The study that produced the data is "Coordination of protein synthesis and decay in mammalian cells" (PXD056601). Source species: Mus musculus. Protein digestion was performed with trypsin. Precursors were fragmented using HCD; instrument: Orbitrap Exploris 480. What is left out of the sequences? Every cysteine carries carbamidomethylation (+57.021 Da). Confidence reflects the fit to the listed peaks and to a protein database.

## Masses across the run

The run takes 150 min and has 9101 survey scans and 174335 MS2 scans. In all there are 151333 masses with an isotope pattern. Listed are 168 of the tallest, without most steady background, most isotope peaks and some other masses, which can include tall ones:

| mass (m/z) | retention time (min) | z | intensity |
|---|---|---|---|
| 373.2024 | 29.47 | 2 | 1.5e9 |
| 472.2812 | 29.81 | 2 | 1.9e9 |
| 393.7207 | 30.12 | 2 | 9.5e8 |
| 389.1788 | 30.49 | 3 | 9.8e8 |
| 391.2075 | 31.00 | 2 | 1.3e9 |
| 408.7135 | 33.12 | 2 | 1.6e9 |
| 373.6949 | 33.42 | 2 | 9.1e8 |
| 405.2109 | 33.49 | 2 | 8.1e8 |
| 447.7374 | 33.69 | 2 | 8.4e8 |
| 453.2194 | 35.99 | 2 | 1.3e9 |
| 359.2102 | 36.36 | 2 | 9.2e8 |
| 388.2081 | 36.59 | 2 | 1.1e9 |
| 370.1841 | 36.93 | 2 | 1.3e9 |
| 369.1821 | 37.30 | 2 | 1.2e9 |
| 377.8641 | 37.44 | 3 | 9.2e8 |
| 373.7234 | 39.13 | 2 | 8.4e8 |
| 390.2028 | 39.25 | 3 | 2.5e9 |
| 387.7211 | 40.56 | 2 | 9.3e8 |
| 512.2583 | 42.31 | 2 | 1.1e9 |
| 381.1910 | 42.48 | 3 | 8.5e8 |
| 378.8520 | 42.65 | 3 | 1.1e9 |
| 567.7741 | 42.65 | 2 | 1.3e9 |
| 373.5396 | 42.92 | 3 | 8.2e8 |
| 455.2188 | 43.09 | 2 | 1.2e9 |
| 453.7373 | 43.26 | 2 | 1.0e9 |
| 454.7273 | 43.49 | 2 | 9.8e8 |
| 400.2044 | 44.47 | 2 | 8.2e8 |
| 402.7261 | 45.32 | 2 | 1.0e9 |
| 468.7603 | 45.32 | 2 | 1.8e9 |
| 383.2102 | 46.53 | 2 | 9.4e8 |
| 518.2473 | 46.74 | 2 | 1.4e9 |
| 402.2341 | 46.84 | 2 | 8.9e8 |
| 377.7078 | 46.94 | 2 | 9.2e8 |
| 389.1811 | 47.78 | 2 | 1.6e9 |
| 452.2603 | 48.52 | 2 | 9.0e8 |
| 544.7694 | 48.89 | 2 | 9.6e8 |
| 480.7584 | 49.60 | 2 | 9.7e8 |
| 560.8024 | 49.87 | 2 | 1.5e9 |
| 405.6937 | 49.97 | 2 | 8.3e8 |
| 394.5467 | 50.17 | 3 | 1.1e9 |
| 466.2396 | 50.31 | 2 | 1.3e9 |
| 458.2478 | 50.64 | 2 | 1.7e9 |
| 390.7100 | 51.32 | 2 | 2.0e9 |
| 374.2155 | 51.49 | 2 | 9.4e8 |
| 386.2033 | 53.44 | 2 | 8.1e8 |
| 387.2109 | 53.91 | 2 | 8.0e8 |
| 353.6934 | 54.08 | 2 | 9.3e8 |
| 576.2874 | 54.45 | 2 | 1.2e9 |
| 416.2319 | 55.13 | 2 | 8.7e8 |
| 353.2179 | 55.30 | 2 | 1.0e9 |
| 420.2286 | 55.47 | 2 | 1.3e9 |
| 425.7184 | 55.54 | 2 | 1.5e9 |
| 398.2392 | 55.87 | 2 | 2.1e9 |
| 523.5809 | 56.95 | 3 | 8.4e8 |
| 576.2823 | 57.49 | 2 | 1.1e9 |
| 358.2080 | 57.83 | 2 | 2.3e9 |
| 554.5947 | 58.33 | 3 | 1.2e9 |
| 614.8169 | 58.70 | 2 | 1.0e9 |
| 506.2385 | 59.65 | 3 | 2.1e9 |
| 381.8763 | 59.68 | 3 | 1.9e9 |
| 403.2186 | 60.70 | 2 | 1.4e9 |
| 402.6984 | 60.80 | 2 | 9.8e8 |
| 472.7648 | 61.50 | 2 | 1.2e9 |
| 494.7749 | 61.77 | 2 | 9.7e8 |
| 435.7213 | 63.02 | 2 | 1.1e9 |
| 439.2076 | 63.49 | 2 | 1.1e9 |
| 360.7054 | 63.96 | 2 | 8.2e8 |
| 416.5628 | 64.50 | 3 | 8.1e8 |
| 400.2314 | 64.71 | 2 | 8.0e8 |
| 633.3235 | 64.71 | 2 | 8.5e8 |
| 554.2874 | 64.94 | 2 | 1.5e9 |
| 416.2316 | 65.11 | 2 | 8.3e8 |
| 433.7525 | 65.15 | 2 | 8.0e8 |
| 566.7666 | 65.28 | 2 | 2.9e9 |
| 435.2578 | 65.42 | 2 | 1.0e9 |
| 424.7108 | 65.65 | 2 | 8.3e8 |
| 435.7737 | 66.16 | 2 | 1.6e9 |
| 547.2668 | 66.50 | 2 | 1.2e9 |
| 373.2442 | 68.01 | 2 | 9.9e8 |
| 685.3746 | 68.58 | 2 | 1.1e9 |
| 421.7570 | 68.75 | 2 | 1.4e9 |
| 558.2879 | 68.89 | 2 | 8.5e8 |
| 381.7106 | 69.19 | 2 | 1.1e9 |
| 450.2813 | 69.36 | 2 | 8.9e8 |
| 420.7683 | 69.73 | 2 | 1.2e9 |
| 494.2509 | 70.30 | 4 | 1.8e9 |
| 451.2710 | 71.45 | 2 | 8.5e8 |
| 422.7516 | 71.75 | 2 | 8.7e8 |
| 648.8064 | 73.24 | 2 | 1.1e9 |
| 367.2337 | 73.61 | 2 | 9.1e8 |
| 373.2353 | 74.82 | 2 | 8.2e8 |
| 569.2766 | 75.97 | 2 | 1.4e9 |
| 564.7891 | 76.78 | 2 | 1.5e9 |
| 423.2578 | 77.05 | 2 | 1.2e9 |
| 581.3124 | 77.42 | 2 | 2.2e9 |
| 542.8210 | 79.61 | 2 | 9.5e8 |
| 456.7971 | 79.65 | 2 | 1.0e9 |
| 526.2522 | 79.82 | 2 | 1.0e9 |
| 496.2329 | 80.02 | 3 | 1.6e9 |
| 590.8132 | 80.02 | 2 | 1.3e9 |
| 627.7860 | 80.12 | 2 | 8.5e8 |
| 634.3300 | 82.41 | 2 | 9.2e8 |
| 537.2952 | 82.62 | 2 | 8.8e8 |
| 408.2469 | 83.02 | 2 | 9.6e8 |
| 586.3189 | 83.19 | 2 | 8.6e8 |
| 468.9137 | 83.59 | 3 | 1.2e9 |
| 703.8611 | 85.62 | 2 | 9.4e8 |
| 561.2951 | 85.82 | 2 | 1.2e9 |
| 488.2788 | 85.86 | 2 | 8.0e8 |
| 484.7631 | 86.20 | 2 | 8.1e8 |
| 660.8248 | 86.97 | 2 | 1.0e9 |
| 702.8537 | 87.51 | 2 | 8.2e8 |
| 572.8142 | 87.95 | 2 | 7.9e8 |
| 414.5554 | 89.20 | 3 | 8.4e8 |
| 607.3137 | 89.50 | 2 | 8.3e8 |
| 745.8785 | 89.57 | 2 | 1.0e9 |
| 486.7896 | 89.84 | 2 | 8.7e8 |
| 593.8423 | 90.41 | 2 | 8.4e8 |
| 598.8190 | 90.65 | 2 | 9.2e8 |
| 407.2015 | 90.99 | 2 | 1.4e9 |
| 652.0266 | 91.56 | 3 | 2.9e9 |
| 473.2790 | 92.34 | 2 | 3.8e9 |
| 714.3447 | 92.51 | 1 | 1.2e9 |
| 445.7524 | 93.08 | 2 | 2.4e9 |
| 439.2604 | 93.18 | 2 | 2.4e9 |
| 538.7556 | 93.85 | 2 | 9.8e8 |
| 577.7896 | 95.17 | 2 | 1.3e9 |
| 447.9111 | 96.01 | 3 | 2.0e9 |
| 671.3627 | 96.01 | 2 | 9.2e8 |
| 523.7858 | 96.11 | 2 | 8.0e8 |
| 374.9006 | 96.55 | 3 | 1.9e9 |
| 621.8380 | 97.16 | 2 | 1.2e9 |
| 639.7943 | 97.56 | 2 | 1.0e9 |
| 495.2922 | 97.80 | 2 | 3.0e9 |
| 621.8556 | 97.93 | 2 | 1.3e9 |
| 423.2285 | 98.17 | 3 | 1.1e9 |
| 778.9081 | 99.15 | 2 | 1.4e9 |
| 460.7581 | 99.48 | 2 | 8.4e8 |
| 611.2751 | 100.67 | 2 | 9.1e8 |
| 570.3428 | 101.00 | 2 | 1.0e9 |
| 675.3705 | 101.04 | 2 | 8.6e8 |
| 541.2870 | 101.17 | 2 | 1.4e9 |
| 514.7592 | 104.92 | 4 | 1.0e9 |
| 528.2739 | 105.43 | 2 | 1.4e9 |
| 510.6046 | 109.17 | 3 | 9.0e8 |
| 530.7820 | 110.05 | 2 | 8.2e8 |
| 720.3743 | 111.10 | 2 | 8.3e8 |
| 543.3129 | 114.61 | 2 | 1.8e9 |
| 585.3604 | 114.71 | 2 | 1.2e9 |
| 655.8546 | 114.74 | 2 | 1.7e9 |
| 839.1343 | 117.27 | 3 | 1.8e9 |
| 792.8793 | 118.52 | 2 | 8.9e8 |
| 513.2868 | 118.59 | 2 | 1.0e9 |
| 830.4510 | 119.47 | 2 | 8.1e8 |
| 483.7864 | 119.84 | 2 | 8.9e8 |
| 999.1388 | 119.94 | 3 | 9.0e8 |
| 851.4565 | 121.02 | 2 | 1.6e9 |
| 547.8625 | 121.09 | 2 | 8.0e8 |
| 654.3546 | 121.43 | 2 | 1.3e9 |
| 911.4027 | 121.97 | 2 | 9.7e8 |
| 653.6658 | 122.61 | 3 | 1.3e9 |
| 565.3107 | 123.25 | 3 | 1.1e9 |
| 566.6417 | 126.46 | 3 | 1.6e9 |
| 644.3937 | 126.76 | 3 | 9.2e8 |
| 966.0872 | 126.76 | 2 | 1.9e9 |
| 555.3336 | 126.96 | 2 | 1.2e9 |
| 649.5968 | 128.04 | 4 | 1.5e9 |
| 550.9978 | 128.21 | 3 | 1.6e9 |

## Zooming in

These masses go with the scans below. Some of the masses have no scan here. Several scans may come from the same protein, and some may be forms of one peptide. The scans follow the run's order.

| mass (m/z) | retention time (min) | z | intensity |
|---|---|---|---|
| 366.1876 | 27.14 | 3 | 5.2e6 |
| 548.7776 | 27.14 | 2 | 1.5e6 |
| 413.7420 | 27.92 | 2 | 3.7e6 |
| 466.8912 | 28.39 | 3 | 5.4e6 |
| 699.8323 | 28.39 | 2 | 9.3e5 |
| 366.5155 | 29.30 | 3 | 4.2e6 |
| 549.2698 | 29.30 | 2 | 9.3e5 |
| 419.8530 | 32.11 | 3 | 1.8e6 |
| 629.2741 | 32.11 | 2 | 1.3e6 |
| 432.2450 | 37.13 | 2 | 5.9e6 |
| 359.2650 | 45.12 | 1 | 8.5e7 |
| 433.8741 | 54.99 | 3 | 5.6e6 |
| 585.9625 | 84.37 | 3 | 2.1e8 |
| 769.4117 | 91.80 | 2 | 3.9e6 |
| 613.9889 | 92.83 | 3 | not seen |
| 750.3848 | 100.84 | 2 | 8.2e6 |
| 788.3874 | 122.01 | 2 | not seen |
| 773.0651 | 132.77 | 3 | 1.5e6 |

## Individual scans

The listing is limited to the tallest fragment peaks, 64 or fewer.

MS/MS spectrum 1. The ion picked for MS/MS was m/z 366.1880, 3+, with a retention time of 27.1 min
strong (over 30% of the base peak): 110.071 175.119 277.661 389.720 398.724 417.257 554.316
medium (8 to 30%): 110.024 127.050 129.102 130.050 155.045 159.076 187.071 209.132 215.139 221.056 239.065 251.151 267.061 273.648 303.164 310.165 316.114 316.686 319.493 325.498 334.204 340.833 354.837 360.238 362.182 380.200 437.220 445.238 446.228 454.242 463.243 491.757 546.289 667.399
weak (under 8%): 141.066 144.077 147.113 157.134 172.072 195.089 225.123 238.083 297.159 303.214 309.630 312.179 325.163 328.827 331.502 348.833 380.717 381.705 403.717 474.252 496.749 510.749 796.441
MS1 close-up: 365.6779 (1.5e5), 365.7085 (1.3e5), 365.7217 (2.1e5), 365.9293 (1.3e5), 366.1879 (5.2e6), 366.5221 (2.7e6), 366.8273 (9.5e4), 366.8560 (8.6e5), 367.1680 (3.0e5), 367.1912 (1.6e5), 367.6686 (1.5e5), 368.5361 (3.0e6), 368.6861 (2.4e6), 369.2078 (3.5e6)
Sequence: NGEELHGGKR (99%)
Protein: Vacuolar protein sorting-associated protein 35 (Vps35, Q9EQH3)
Assigned peaks:
m/z 175.119: y1
m/z 303.214: y2
m/z 360.238: y3
m/z 417.257: y4
m/z 209.132: y4++
m/z 554.316: y5
m/z 277.661: y5++
m/z 667.399: y6
m/z 334.204: y6++
m/z 796.441: y7
m/z 398.724: y7++
m/z 463.243: y8++
m/z 491.757: y9++
m/z 172.072: b2
m/z 389.720: y7-H2O++
m/z 454.242: y8-H2O++
m/z 155.045: b2-NH3
m/z 144.077: a2
m/z 159.076: int. GE-CO
m/z 187.071: int. GE
m/z 195.089: int. HG
m/z 251.151: int. LH
m/z 316.114: int. GEE
m/z 110.071: H immonium

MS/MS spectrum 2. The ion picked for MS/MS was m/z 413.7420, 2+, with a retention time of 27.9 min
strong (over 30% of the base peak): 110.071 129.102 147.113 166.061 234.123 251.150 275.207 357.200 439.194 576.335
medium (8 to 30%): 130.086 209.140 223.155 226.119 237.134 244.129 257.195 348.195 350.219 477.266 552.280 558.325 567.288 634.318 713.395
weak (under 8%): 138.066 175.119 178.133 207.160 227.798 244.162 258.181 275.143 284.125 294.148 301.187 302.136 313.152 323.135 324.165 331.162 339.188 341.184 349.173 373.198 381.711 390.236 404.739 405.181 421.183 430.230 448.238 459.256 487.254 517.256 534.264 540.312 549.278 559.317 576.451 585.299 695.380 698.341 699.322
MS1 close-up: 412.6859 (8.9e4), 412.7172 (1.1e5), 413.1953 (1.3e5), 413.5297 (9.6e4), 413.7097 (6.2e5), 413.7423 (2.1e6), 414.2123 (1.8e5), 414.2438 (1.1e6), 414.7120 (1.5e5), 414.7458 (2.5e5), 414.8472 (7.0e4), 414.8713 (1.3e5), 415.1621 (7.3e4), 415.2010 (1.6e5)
Sequence: IHVSDKK (99%)
Protein: Striatin-interacting protein 1 (Strip1, Q8C079)
Assigned peaks:
m/z 147.113: y1
m/z 275.207: y2
m/z 390.236: y3
m/z 477.266: y4
m/z 576.335: y5
m/z 713.395: y6
m/z 357.200: y6++
m/z 251.150: b2
m/z 350.219: b3
m/z 552.280: b5
m/z 129.102: y1-H2O
m/z 130.086: y1-NH3
m/z 257.195: y2-H2O
m/z 258.181: y2-NH3
m/z 459.256: y4-H2O
m/z 558.325: y5-H2O
m/z 695.380: y6-H2O
m/z 348.195: y6-H2O++
m/z 534.264: b5-H2O
m/z 223.155: a2
m/z 404.739: prec-H2O++
m/z 209.140: int. HV-CO
m/z 237.134: int. HV
m/z 244.129: int. DK
m/z 284.125: int. VSD-H2O
m/z 302.136: int. VSD
m/z 313.152: int. SDK-H2O
m/z 324.165: int. HVS
m/z 331.162: int. SDK
m/z 430.230: int. VSDK
m/z 439.194: int. HVSD
m/z 110.071: H immonium

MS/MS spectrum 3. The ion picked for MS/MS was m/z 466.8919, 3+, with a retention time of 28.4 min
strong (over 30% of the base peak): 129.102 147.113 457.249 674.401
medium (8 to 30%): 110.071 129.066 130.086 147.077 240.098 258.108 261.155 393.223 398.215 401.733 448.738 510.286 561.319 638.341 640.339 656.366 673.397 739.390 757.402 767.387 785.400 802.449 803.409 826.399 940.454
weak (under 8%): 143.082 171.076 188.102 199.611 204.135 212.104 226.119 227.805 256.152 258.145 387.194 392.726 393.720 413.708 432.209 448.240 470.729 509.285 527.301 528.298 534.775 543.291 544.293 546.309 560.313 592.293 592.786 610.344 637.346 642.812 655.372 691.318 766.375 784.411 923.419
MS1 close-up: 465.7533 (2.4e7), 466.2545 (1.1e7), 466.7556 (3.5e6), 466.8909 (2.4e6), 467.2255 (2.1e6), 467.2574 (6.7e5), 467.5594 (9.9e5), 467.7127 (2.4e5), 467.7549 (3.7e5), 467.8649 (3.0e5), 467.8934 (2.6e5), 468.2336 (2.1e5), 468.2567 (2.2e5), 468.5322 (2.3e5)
Sequence: NTDKNGEELHGGK (99%)
Protein: Vacuolar protein sorting-associated protein 35 (Vps35, Q9EQH3)
Assigned peaks:
m/z 147.113: y1
m/z 204.135: y2
m/z 261.155: y3
m/z 398.215: y4
m/z 199.611: y4++
m/z 256.152: y5++
m/z 640.339: y6
m/z 826.399: y8
m/z 413.708: y8++
m/z 940.454: y9
m/z 470.729: y9++
m/z 534.775: y10++
m/z 592.293: y11++
m/z 642.812: y12++
m/z 129.102: y1-H2O
m/z 130.086: y1-NH3
m/z 923.419: y9-NH3
m/z 188.102: a2
m/z 110.071: H immonium

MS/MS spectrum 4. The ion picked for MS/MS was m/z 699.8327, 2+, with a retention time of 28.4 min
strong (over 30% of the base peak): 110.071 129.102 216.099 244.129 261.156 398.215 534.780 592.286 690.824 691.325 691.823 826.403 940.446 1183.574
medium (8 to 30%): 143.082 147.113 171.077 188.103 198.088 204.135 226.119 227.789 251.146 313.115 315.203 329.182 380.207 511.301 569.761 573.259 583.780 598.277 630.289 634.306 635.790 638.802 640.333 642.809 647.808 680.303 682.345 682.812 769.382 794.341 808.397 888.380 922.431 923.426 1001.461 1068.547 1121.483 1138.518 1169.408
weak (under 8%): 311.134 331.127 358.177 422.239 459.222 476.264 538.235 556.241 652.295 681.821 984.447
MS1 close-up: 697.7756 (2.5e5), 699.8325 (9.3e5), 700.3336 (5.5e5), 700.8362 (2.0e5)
Same neutral mass as scan 3, in a different charge state and at about the same time. The peaks in common include that scan's y3, y4, y6, y8, y9, y10++, y11++ and y12++.
Sequence: NTDKNGEELHGGK (99%)
Protein: Vacuolar protein sorting-associated protein 35 (Vps35, Q9EQH3)
Assigned peaks:
m/z 147.113: y1
m/z 204.135: y2
m/z 261.156: y3
m/z 398.215: y4
m/z 511.301: y5
m/z 640.333: y6
m/z 769.382: y7
m/z 826.403: y8
m/z 940.446: y9
m/z 1068.547: y10
m/z 534.780: y10++
m/z 1183.574: y11
m/z 592.286: y11++
m/z 642.809: y12++
m/z 216.099: b2
m/z 331.127: b3
m/z 459.222: b4
m/z 573.259: b5
m/z 630.289: b6
m/z 888.380: b8
m/z 1001.461: b9
m/z 1138.518: b10
m/z 569.761: b10++
m/z 598.277: b11++
m/z 129.102: y1-H2O
m/z 244.129: y3-NH3
m/z 380.207: y4-H2O
m/z 808.397: y8-H2O
m/z 922.431: y9-H2O
m/z 923.426: y9-NH3
m/z 583.780: y11-NH3++
m/z 634.306: y12-NH3++
m/z 198.088: b2-H2O
m/z 313.115: b3-H2O
m/z 556.241: b5-NH3
m/z 1121.483: b10-NH3
m/z 188.103: a2
m/z 690.824: prec-H2O++
m/z 691.325: prec-NH3++
m/z 110.071: H immonium
m/z 691.823: prec-NH3++ isotope

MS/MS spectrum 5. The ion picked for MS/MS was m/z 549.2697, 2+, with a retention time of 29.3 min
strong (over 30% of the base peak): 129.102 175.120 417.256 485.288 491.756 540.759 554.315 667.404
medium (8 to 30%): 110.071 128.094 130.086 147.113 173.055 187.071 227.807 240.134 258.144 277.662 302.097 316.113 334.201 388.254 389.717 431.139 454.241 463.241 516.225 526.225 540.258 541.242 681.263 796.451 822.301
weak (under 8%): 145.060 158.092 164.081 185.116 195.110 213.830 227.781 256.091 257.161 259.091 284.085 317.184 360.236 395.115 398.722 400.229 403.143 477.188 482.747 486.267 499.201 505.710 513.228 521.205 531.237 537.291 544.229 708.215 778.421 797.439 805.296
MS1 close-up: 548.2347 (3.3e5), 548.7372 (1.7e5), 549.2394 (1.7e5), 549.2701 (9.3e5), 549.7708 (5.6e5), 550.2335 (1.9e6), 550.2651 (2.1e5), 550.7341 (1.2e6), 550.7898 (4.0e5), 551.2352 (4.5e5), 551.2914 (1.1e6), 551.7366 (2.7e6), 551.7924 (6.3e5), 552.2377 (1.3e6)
Compared with scan 1, the neutral mass is about 0.98 Da heavier. Recurring here: that scan's y5, y5++, y6, y6++, y7, y7++, y8++ and y9++. Moved by the same mass: scan 1's b2 to 173.055.
Sequence: N[Deamidated]GEELHGGKR (99%)
Protein: Vacuolar protein sorting-associated protein 35 (Vps35, Q9EQH3)
Assigned peaks:
m/z 175.120: y1
m/z 360.236: y3
m/z 417.256: y4
m/z 554.315: y5
m/z 277.662: y5++
m/z 667.404: y6
m/z 334.201: y6++
m/z 796.451: y7
m/z 398.722: y7++
m/z 463.241: y8++
m/z 491.756: y9++
m/z 173.055: b2
m/z 302.097: b3
m/z 431.139: b4
m/z 544.229: b5
m/z 158.092: y1-NH3
m/z 400.229: y4-NH3
m/z 537.291: y5-NH3
m/z 778.421: y7-H2O
m/z 389.717: y7-H2O++
m/z 454.241: y8-H2O++
m/z 482.747: y9-H2O++
m/z 284.085: b3-H2O
m/z 526.225: b5-H2O
m/z 145.060: a2
m/z 403.143: a4
m/z 516.225: a5
m/z 540.258: prec-H2O++
m/z 540.759: prec-NH3++
m/z 187.071: int. GE
m/z 259.091: int. EE
m/z 316.113: int. GEE
m/z 110.071: H immonium

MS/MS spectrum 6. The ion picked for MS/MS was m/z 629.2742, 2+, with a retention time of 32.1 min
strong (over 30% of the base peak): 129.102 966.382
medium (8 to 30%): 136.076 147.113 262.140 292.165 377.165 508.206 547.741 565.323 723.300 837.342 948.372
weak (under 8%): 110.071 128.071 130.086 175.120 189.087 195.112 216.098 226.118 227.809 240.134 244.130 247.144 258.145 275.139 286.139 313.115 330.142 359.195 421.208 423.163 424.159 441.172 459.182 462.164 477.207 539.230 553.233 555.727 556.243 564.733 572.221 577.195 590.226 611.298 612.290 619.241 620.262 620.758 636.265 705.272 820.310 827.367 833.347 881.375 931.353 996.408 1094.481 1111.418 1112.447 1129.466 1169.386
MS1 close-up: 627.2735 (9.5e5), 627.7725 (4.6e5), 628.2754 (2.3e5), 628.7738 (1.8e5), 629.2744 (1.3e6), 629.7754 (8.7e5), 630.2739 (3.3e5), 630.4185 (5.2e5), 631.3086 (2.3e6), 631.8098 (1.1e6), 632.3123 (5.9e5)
Sequence: YKENSQMDDK (99%)
Protein: Vacuolar protein sorting-associated protein 35 (Vps35, Q9EQH3)
Assigned peaks:
m/z 147.113: y1
m/z 262.140: y2
m/z 377.165: y3
m/z 508.206: y4
m/z 636.265: y5
m/z 723.300: y6
m/z 837.342: y7
m/z 966.382: y8
m/z 1094.481: y9
m/z 547.741: y9++
m/z 292.165: b2
m/z 421.208: b3
m/z 881.375: b7
m/z 996.408: b8
m/z 129.102: y1-H2O
m/z 130.086: y1-NH3
m/z 244.130: y2-H2O
m/z 619.241: y5-NH3
m/z 820.310: y7-NH3
m/z 948.372: y8-H2O
m/z 539.230: y9-NH3++
m/z 275.139: b2-NH3
m/z 620.262: prec-H2O++
m/z 620.758: prec-NH3++
m/z 216.098: int. SQ
m/z 240.134: int. KE-H2O
m/z 258.145: int. KE
m/z 330.142: int. NSQ
m/z 459.182: int. ENSQ
m/z 462.164: int. SQMD
m/z 136.076: Y immonium

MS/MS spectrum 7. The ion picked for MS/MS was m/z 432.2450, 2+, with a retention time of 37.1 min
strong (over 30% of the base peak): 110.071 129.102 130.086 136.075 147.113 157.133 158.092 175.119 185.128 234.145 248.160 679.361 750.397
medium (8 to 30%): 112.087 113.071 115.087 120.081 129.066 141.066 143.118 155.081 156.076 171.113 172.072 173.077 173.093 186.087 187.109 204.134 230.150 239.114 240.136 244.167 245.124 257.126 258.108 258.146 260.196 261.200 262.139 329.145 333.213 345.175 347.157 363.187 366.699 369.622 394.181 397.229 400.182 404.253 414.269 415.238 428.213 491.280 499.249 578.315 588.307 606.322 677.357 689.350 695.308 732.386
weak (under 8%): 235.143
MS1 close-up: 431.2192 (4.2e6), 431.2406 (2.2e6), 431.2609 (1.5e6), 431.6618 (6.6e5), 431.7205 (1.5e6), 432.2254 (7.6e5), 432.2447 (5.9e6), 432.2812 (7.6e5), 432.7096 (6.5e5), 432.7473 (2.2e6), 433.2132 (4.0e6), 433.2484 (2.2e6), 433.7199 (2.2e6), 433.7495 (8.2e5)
Sequence: IATSSAVSK (99%)
Protein: Vacuolar protein sorting-associated protein 35 (Vps35, Q9EQH3)
Assigned peaks:
m/z 147.113: y1
m/z 234.145: y2
m/z 333.213: y3
m/z 404.253: y4
m/z 491.280: y5
m/z 578.315: y6
m/z 679.361: y7
m/z 750.397: y8
m/z 185.128: b2
m/z 129.102: y1-H2O
m/z 130.086: y1-NH3
m/z 732.386: y8-H2O
m/z 366.699: y8-H2O++
m/z 157.133: a2
m/z 240.136: int. SAV-H2O
m/z 258.146: int. SAV
m/z 345.175: int. SSAV
m/z 347.157: int. ATSS

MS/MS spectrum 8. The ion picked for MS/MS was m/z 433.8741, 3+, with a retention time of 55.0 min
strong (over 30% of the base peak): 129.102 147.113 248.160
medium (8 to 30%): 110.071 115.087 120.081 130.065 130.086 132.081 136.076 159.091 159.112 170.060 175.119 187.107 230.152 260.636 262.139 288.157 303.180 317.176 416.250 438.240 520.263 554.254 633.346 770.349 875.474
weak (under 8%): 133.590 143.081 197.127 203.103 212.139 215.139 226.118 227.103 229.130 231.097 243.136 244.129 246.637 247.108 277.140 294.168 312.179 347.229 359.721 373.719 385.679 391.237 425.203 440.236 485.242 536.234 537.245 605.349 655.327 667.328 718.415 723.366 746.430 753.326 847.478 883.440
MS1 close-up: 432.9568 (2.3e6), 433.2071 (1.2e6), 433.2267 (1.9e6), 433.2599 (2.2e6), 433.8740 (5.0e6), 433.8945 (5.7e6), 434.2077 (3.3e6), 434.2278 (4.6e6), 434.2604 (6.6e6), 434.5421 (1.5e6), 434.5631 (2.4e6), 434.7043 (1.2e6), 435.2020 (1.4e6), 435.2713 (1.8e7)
Sequence: WTELDTNQHR (90%)
Protein: Striatin-interacting protein 1 (Strip1, Q8C079)
Assigned peaks:
m/z 175.119: y1
m/z 312.179: y2
m/z 440.236: y3
m/z 655.327: y5
m/z 770.349: y6
m/z 385.679: y6++
m/z 883.440: y7
m/z 537.245: y4-NH3
m/z 753.326: y6-NH3
m/z 554.254: b9-H2O++
m/z 110.071: H immonium
m/z 159.091: W immonium
Likely also present: HRPELIEYDK (3+, m/z 433.89): y1 147.113, y2 262.139, b2 294.168, y3 425.203, b4 520.263, b5 633.346, y5 667.328, b6 746.430, b7 875.474

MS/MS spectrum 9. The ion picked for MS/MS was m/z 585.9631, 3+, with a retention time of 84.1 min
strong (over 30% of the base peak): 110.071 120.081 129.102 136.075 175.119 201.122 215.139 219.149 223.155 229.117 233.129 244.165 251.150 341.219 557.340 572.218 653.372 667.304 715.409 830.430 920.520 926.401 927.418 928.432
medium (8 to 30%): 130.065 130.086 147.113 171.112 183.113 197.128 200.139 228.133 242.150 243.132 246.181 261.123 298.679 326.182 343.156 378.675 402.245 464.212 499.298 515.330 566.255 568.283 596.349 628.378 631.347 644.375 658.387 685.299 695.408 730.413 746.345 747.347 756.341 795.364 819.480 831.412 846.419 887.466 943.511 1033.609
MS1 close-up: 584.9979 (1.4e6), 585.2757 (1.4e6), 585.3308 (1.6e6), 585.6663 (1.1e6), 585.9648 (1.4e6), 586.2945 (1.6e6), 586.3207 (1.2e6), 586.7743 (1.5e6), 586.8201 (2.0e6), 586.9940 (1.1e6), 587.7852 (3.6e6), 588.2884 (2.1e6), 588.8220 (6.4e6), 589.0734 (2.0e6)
Sequence: [Gln->pyro-Glu]-QHADHLALNEEIINR (99%)
Protein: Microtubule-actin cross-linking factor 1, isoforms 6/7 (Macf1, Q69ZZ9)
Assigned peaks:
m/z 175.119: y1
m/z 402.245: y3
m/z 515.330: y4
m/z 644.375: y5
m/z 887.466: y7
m/z 572.218: b5
m/z 685.299: b6
m/z 343.156: b6++
m/z 756.341: b7
m/z 378.675: b7++
m/z 110.071: H immonium
Likely also present: LDIDSAPITAR (2+, m/z 586.32): b2 229.117, y5 557.340, y6 628.378, y7 715.409, y8 830.430

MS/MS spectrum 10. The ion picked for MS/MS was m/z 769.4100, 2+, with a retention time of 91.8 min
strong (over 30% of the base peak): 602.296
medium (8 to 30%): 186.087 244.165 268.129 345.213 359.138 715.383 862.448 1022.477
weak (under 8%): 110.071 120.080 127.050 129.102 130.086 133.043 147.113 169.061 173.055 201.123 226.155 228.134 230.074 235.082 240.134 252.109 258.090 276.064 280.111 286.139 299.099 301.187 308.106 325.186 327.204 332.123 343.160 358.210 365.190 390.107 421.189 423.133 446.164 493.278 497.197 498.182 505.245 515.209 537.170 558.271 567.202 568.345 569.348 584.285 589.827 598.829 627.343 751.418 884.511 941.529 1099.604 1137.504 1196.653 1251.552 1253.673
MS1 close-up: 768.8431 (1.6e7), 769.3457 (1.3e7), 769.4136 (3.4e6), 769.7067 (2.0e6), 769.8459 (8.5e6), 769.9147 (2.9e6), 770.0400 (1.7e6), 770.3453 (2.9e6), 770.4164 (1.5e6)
Sequence: GQVGPGTGPLELEGVK (90%)
Protein: Vasorin (Vasn, Q9CZT5)
Assigned peaks:
m/z 147.113: y1
m/z 884.511: y8
m/z 941.529: y9
m/z 1099.604: y11
m/z 1196.653: y12
m/z 598.829: y12++
m/z 1253.673: y13
m/z 627.343: y13++
m/z 186.087: b2
m/z 129.102: y1-H2O
m/z 130.086: y1-NH3
m/z 589.827: y12-H2O++
m/z 169.061: b2-NH3
m/z 268.129: b3-NH3
Likely also present: GDLNDCFIPCTPK (2+, m/z 768.84): b2 173.055, y2 244.165, b3 286.139, y3 345.213, y4 505.245, b5 515.209, y5 602.296, y6 715.383, y7 862.448, y8 1022.477, y9 1137.504, y10 1251.552

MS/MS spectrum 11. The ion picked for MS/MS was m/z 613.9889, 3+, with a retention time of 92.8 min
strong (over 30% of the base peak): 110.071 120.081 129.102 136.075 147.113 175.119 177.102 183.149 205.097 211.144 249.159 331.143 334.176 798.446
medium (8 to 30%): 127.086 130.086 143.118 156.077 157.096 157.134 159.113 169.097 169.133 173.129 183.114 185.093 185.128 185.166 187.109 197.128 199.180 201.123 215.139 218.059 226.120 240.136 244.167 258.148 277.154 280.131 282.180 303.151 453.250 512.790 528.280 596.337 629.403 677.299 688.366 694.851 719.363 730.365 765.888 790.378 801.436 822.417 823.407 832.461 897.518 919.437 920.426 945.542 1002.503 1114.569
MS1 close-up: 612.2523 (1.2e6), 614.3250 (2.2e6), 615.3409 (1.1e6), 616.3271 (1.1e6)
Sequence: VPLAATDGLNSHELFQK (90%)
Protein: Microtubule-actin cross-linking factor 1, isoforms 6/7 (Macf1, Q69ZZ9)
Assigned peaks:
m/z 147.113: y1
m/z 801.436: y6
m/z 1002.503: y8
m/z 694.851: y12++
m/z 730.365: y13++
m/z 765.888: y14++
m/z 822.417: y15++
m/z 197.128: b2
m/z 129.102: y1-H2O
m/z 130.086: y1-NH3
m/z 258.148: y2-NH3
m/z 169.133: a2
m/z 282.180: int. PLA
m/z 110.071: H immonium
m/z 120.081: F immonium

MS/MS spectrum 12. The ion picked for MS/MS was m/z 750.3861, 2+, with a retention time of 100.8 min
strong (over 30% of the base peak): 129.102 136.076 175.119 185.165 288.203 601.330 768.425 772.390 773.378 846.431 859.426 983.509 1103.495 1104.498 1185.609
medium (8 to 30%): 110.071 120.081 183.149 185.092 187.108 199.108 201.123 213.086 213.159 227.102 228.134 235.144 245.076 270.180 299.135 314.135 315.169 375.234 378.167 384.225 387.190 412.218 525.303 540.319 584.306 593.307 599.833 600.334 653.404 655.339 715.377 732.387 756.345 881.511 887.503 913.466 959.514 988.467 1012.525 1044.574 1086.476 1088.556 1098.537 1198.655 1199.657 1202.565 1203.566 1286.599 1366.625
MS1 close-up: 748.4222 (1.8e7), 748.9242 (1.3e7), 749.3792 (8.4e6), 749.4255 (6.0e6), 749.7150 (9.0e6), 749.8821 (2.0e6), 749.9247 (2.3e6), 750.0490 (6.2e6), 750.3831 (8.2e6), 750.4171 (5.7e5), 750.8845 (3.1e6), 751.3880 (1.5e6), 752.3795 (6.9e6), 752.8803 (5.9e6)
Sequence: GGLSPEINTLDDIR (99%)
Protein: Protein phosphatase 3 catalytic subunit alpha (Ppp3ca, P63328)
Assigned peaks:
m/z 175.119: y1
m/z 288.203: y2
m/z 732.387: y6
m/z 846.431: y7
m/z 959.514: y8
m/z 1088.556: y9
m/z 1185.609: y10
m/z 593.307: y10++
m/z 228.134: b3
m/z 315.169: b4
m/z 412.218: b5
m/z 584.306: y10-H2O++
m/z 384.225: a5
m/z 314.135: int. SPE

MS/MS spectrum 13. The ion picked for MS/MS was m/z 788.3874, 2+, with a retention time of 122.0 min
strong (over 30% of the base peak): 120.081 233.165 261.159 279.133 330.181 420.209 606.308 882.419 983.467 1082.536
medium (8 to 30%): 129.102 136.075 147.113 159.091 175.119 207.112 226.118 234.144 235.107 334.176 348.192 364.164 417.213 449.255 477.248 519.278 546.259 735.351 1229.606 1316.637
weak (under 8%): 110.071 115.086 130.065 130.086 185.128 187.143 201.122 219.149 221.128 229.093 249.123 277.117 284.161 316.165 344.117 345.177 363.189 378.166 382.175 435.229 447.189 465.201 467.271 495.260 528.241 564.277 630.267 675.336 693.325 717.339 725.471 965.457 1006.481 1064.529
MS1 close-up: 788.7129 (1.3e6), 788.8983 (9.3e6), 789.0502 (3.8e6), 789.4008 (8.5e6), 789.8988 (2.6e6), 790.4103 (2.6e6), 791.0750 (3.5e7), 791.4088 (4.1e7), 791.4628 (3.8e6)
Sequence: NNDLILYYFSDAK (55%)
Protein: Long-chain-fatty-acid--CoA ligase 5 (Acsl5, Q8JZR0), if the peptide is right
Assigned peaks:
m/z 147.113: y1
m/z 420.209: y4
m/z 1006.481: y8
m/z 229.093: b2
m/z 344.117: b3
m/z 129.102: y1-H2O
m/z 130.086: y1-NH3
m/z 201.122: y2-NH3
m/z 120.081: F immonium
m/z 136.075: Y immonium

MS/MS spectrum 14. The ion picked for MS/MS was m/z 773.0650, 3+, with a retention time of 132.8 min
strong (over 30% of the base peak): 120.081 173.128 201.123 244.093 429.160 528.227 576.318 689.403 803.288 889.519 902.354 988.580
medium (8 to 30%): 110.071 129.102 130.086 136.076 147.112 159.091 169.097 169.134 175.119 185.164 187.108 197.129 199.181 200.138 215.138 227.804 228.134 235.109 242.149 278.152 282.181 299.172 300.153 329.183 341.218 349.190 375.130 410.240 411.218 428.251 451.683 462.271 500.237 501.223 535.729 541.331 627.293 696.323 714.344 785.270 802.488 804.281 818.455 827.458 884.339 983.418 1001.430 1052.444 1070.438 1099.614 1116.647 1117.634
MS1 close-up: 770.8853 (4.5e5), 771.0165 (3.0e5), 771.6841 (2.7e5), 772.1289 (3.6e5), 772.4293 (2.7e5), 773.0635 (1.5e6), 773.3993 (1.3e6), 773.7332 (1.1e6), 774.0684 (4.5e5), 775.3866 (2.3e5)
Sequence: QDMPSEDVVSLQVSLINLAMK (99%)
Protein: Vacuolar protein sorting-associated protein 35 (Vps35, Q9EQH3)
Assigned peaks:
m/z 147.112: y1
m/z 278.152: y2
m/z 349.190: y3
m/z 462.271: y4
m/z 576.318: y5
m/z 689.403: y6
m/z 802.488: y7
m/z 889.519: y8
m/z 988.580: y9
m/z 1116.647: y10
m/z 244.093: b2
m/z 375.130: b3
m/z 803.288: b7
m/z 902.354: b8
m/z 1001.430: b9
m/z 129.102: y1-H2O
m/z 130.086: y1-NH3
m/z 1099.614: y10-NH3
m/z 785.270: b7-H2O
m/z 884.339: b8-H2O
m/z 983.418: b9-H2O
m/z 1070.438: b10-H2O
m/z 169.097: int. VS-H2O
m/z 173.128: int. SL-CO
m/z 187.108: int. VS
m/z 200.138: int. QV-CO
m/z 201.123: int. SL
m/z 228.134: int. QV
m/z 242.149: int. LQ
m/z 299.172: int. NLA
m/z 329.183: int. SLQ
m/z 341.218: int. LQV
m/z 428.251: int. VSLQ
m/z 429.160: int. PSED
m/z 528.227: int. PSEDV

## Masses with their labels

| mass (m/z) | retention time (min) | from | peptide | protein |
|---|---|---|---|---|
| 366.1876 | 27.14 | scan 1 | NGEELHGGKR | Vps35 |
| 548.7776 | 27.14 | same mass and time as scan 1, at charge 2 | NGEELHGGKR | Vps35 |
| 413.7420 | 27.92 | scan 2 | IHVSDKK | Strip1 |
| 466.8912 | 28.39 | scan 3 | NTDKNGEELHGGK | Vps35 |
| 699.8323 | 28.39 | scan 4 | NTDKNGEELHGGK | Vps35 |
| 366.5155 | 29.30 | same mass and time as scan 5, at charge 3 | N[Deamidated]GEELHGGKR | Vps35 |
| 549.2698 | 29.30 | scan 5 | N[Deamidated]GEELHGGKR | Vps35 |
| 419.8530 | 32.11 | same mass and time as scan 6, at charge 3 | YKENSQMDDK | Vps35 |
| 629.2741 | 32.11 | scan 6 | YKENSQMDDK | Vps35 |
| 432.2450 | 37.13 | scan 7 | IATSSAVSK | Vps35 |
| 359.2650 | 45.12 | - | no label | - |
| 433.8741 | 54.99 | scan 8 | WTELDTNQHR | Strip1 |
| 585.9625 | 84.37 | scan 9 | [Gln->pyro-Glu]-QHADHLALNEEIINR | Macf1 |
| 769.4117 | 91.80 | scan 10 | GQVGPGTGPLELEGVK | Vasn |
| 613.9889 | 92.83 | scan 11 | VPLAATDGLNSHELFQK | Macf1 |
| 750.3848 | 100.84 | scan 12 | GGLSPEINTLDDIR | Ppp3ca |
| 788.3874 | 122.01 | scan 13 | NNDLILYYFSDAK (uncertain) | Acsl5, if the peptide is right |
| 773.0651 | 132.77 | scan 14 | QDMPSEDVVSLQVSLINLAMK | Vps35 |

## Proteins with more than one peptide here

- Scans 1, 3, 4, 5, 6, 7 and 14: 5 peptides of Vacuolar protein sorting-associated protein 35 (Vps35, Q9EQH3). These scans cover residues 340-360, 388-396, 543-552 and 682-695 of its 796 residues.
- Scans 2 and 8: 2 peptides of Striatin-interacting protein 1 (Strip1, Q8C079). These scans cover residues 107-123 of its 837 residues.
- Scans 9 and 11: 2 peptides of Microtubule-actin cross-linking factor 1, isoforms 6/7 (Macf1, Q69ZZ9). These scans cover residues 1078-1094 and 1414-1428 of its 3305 residues.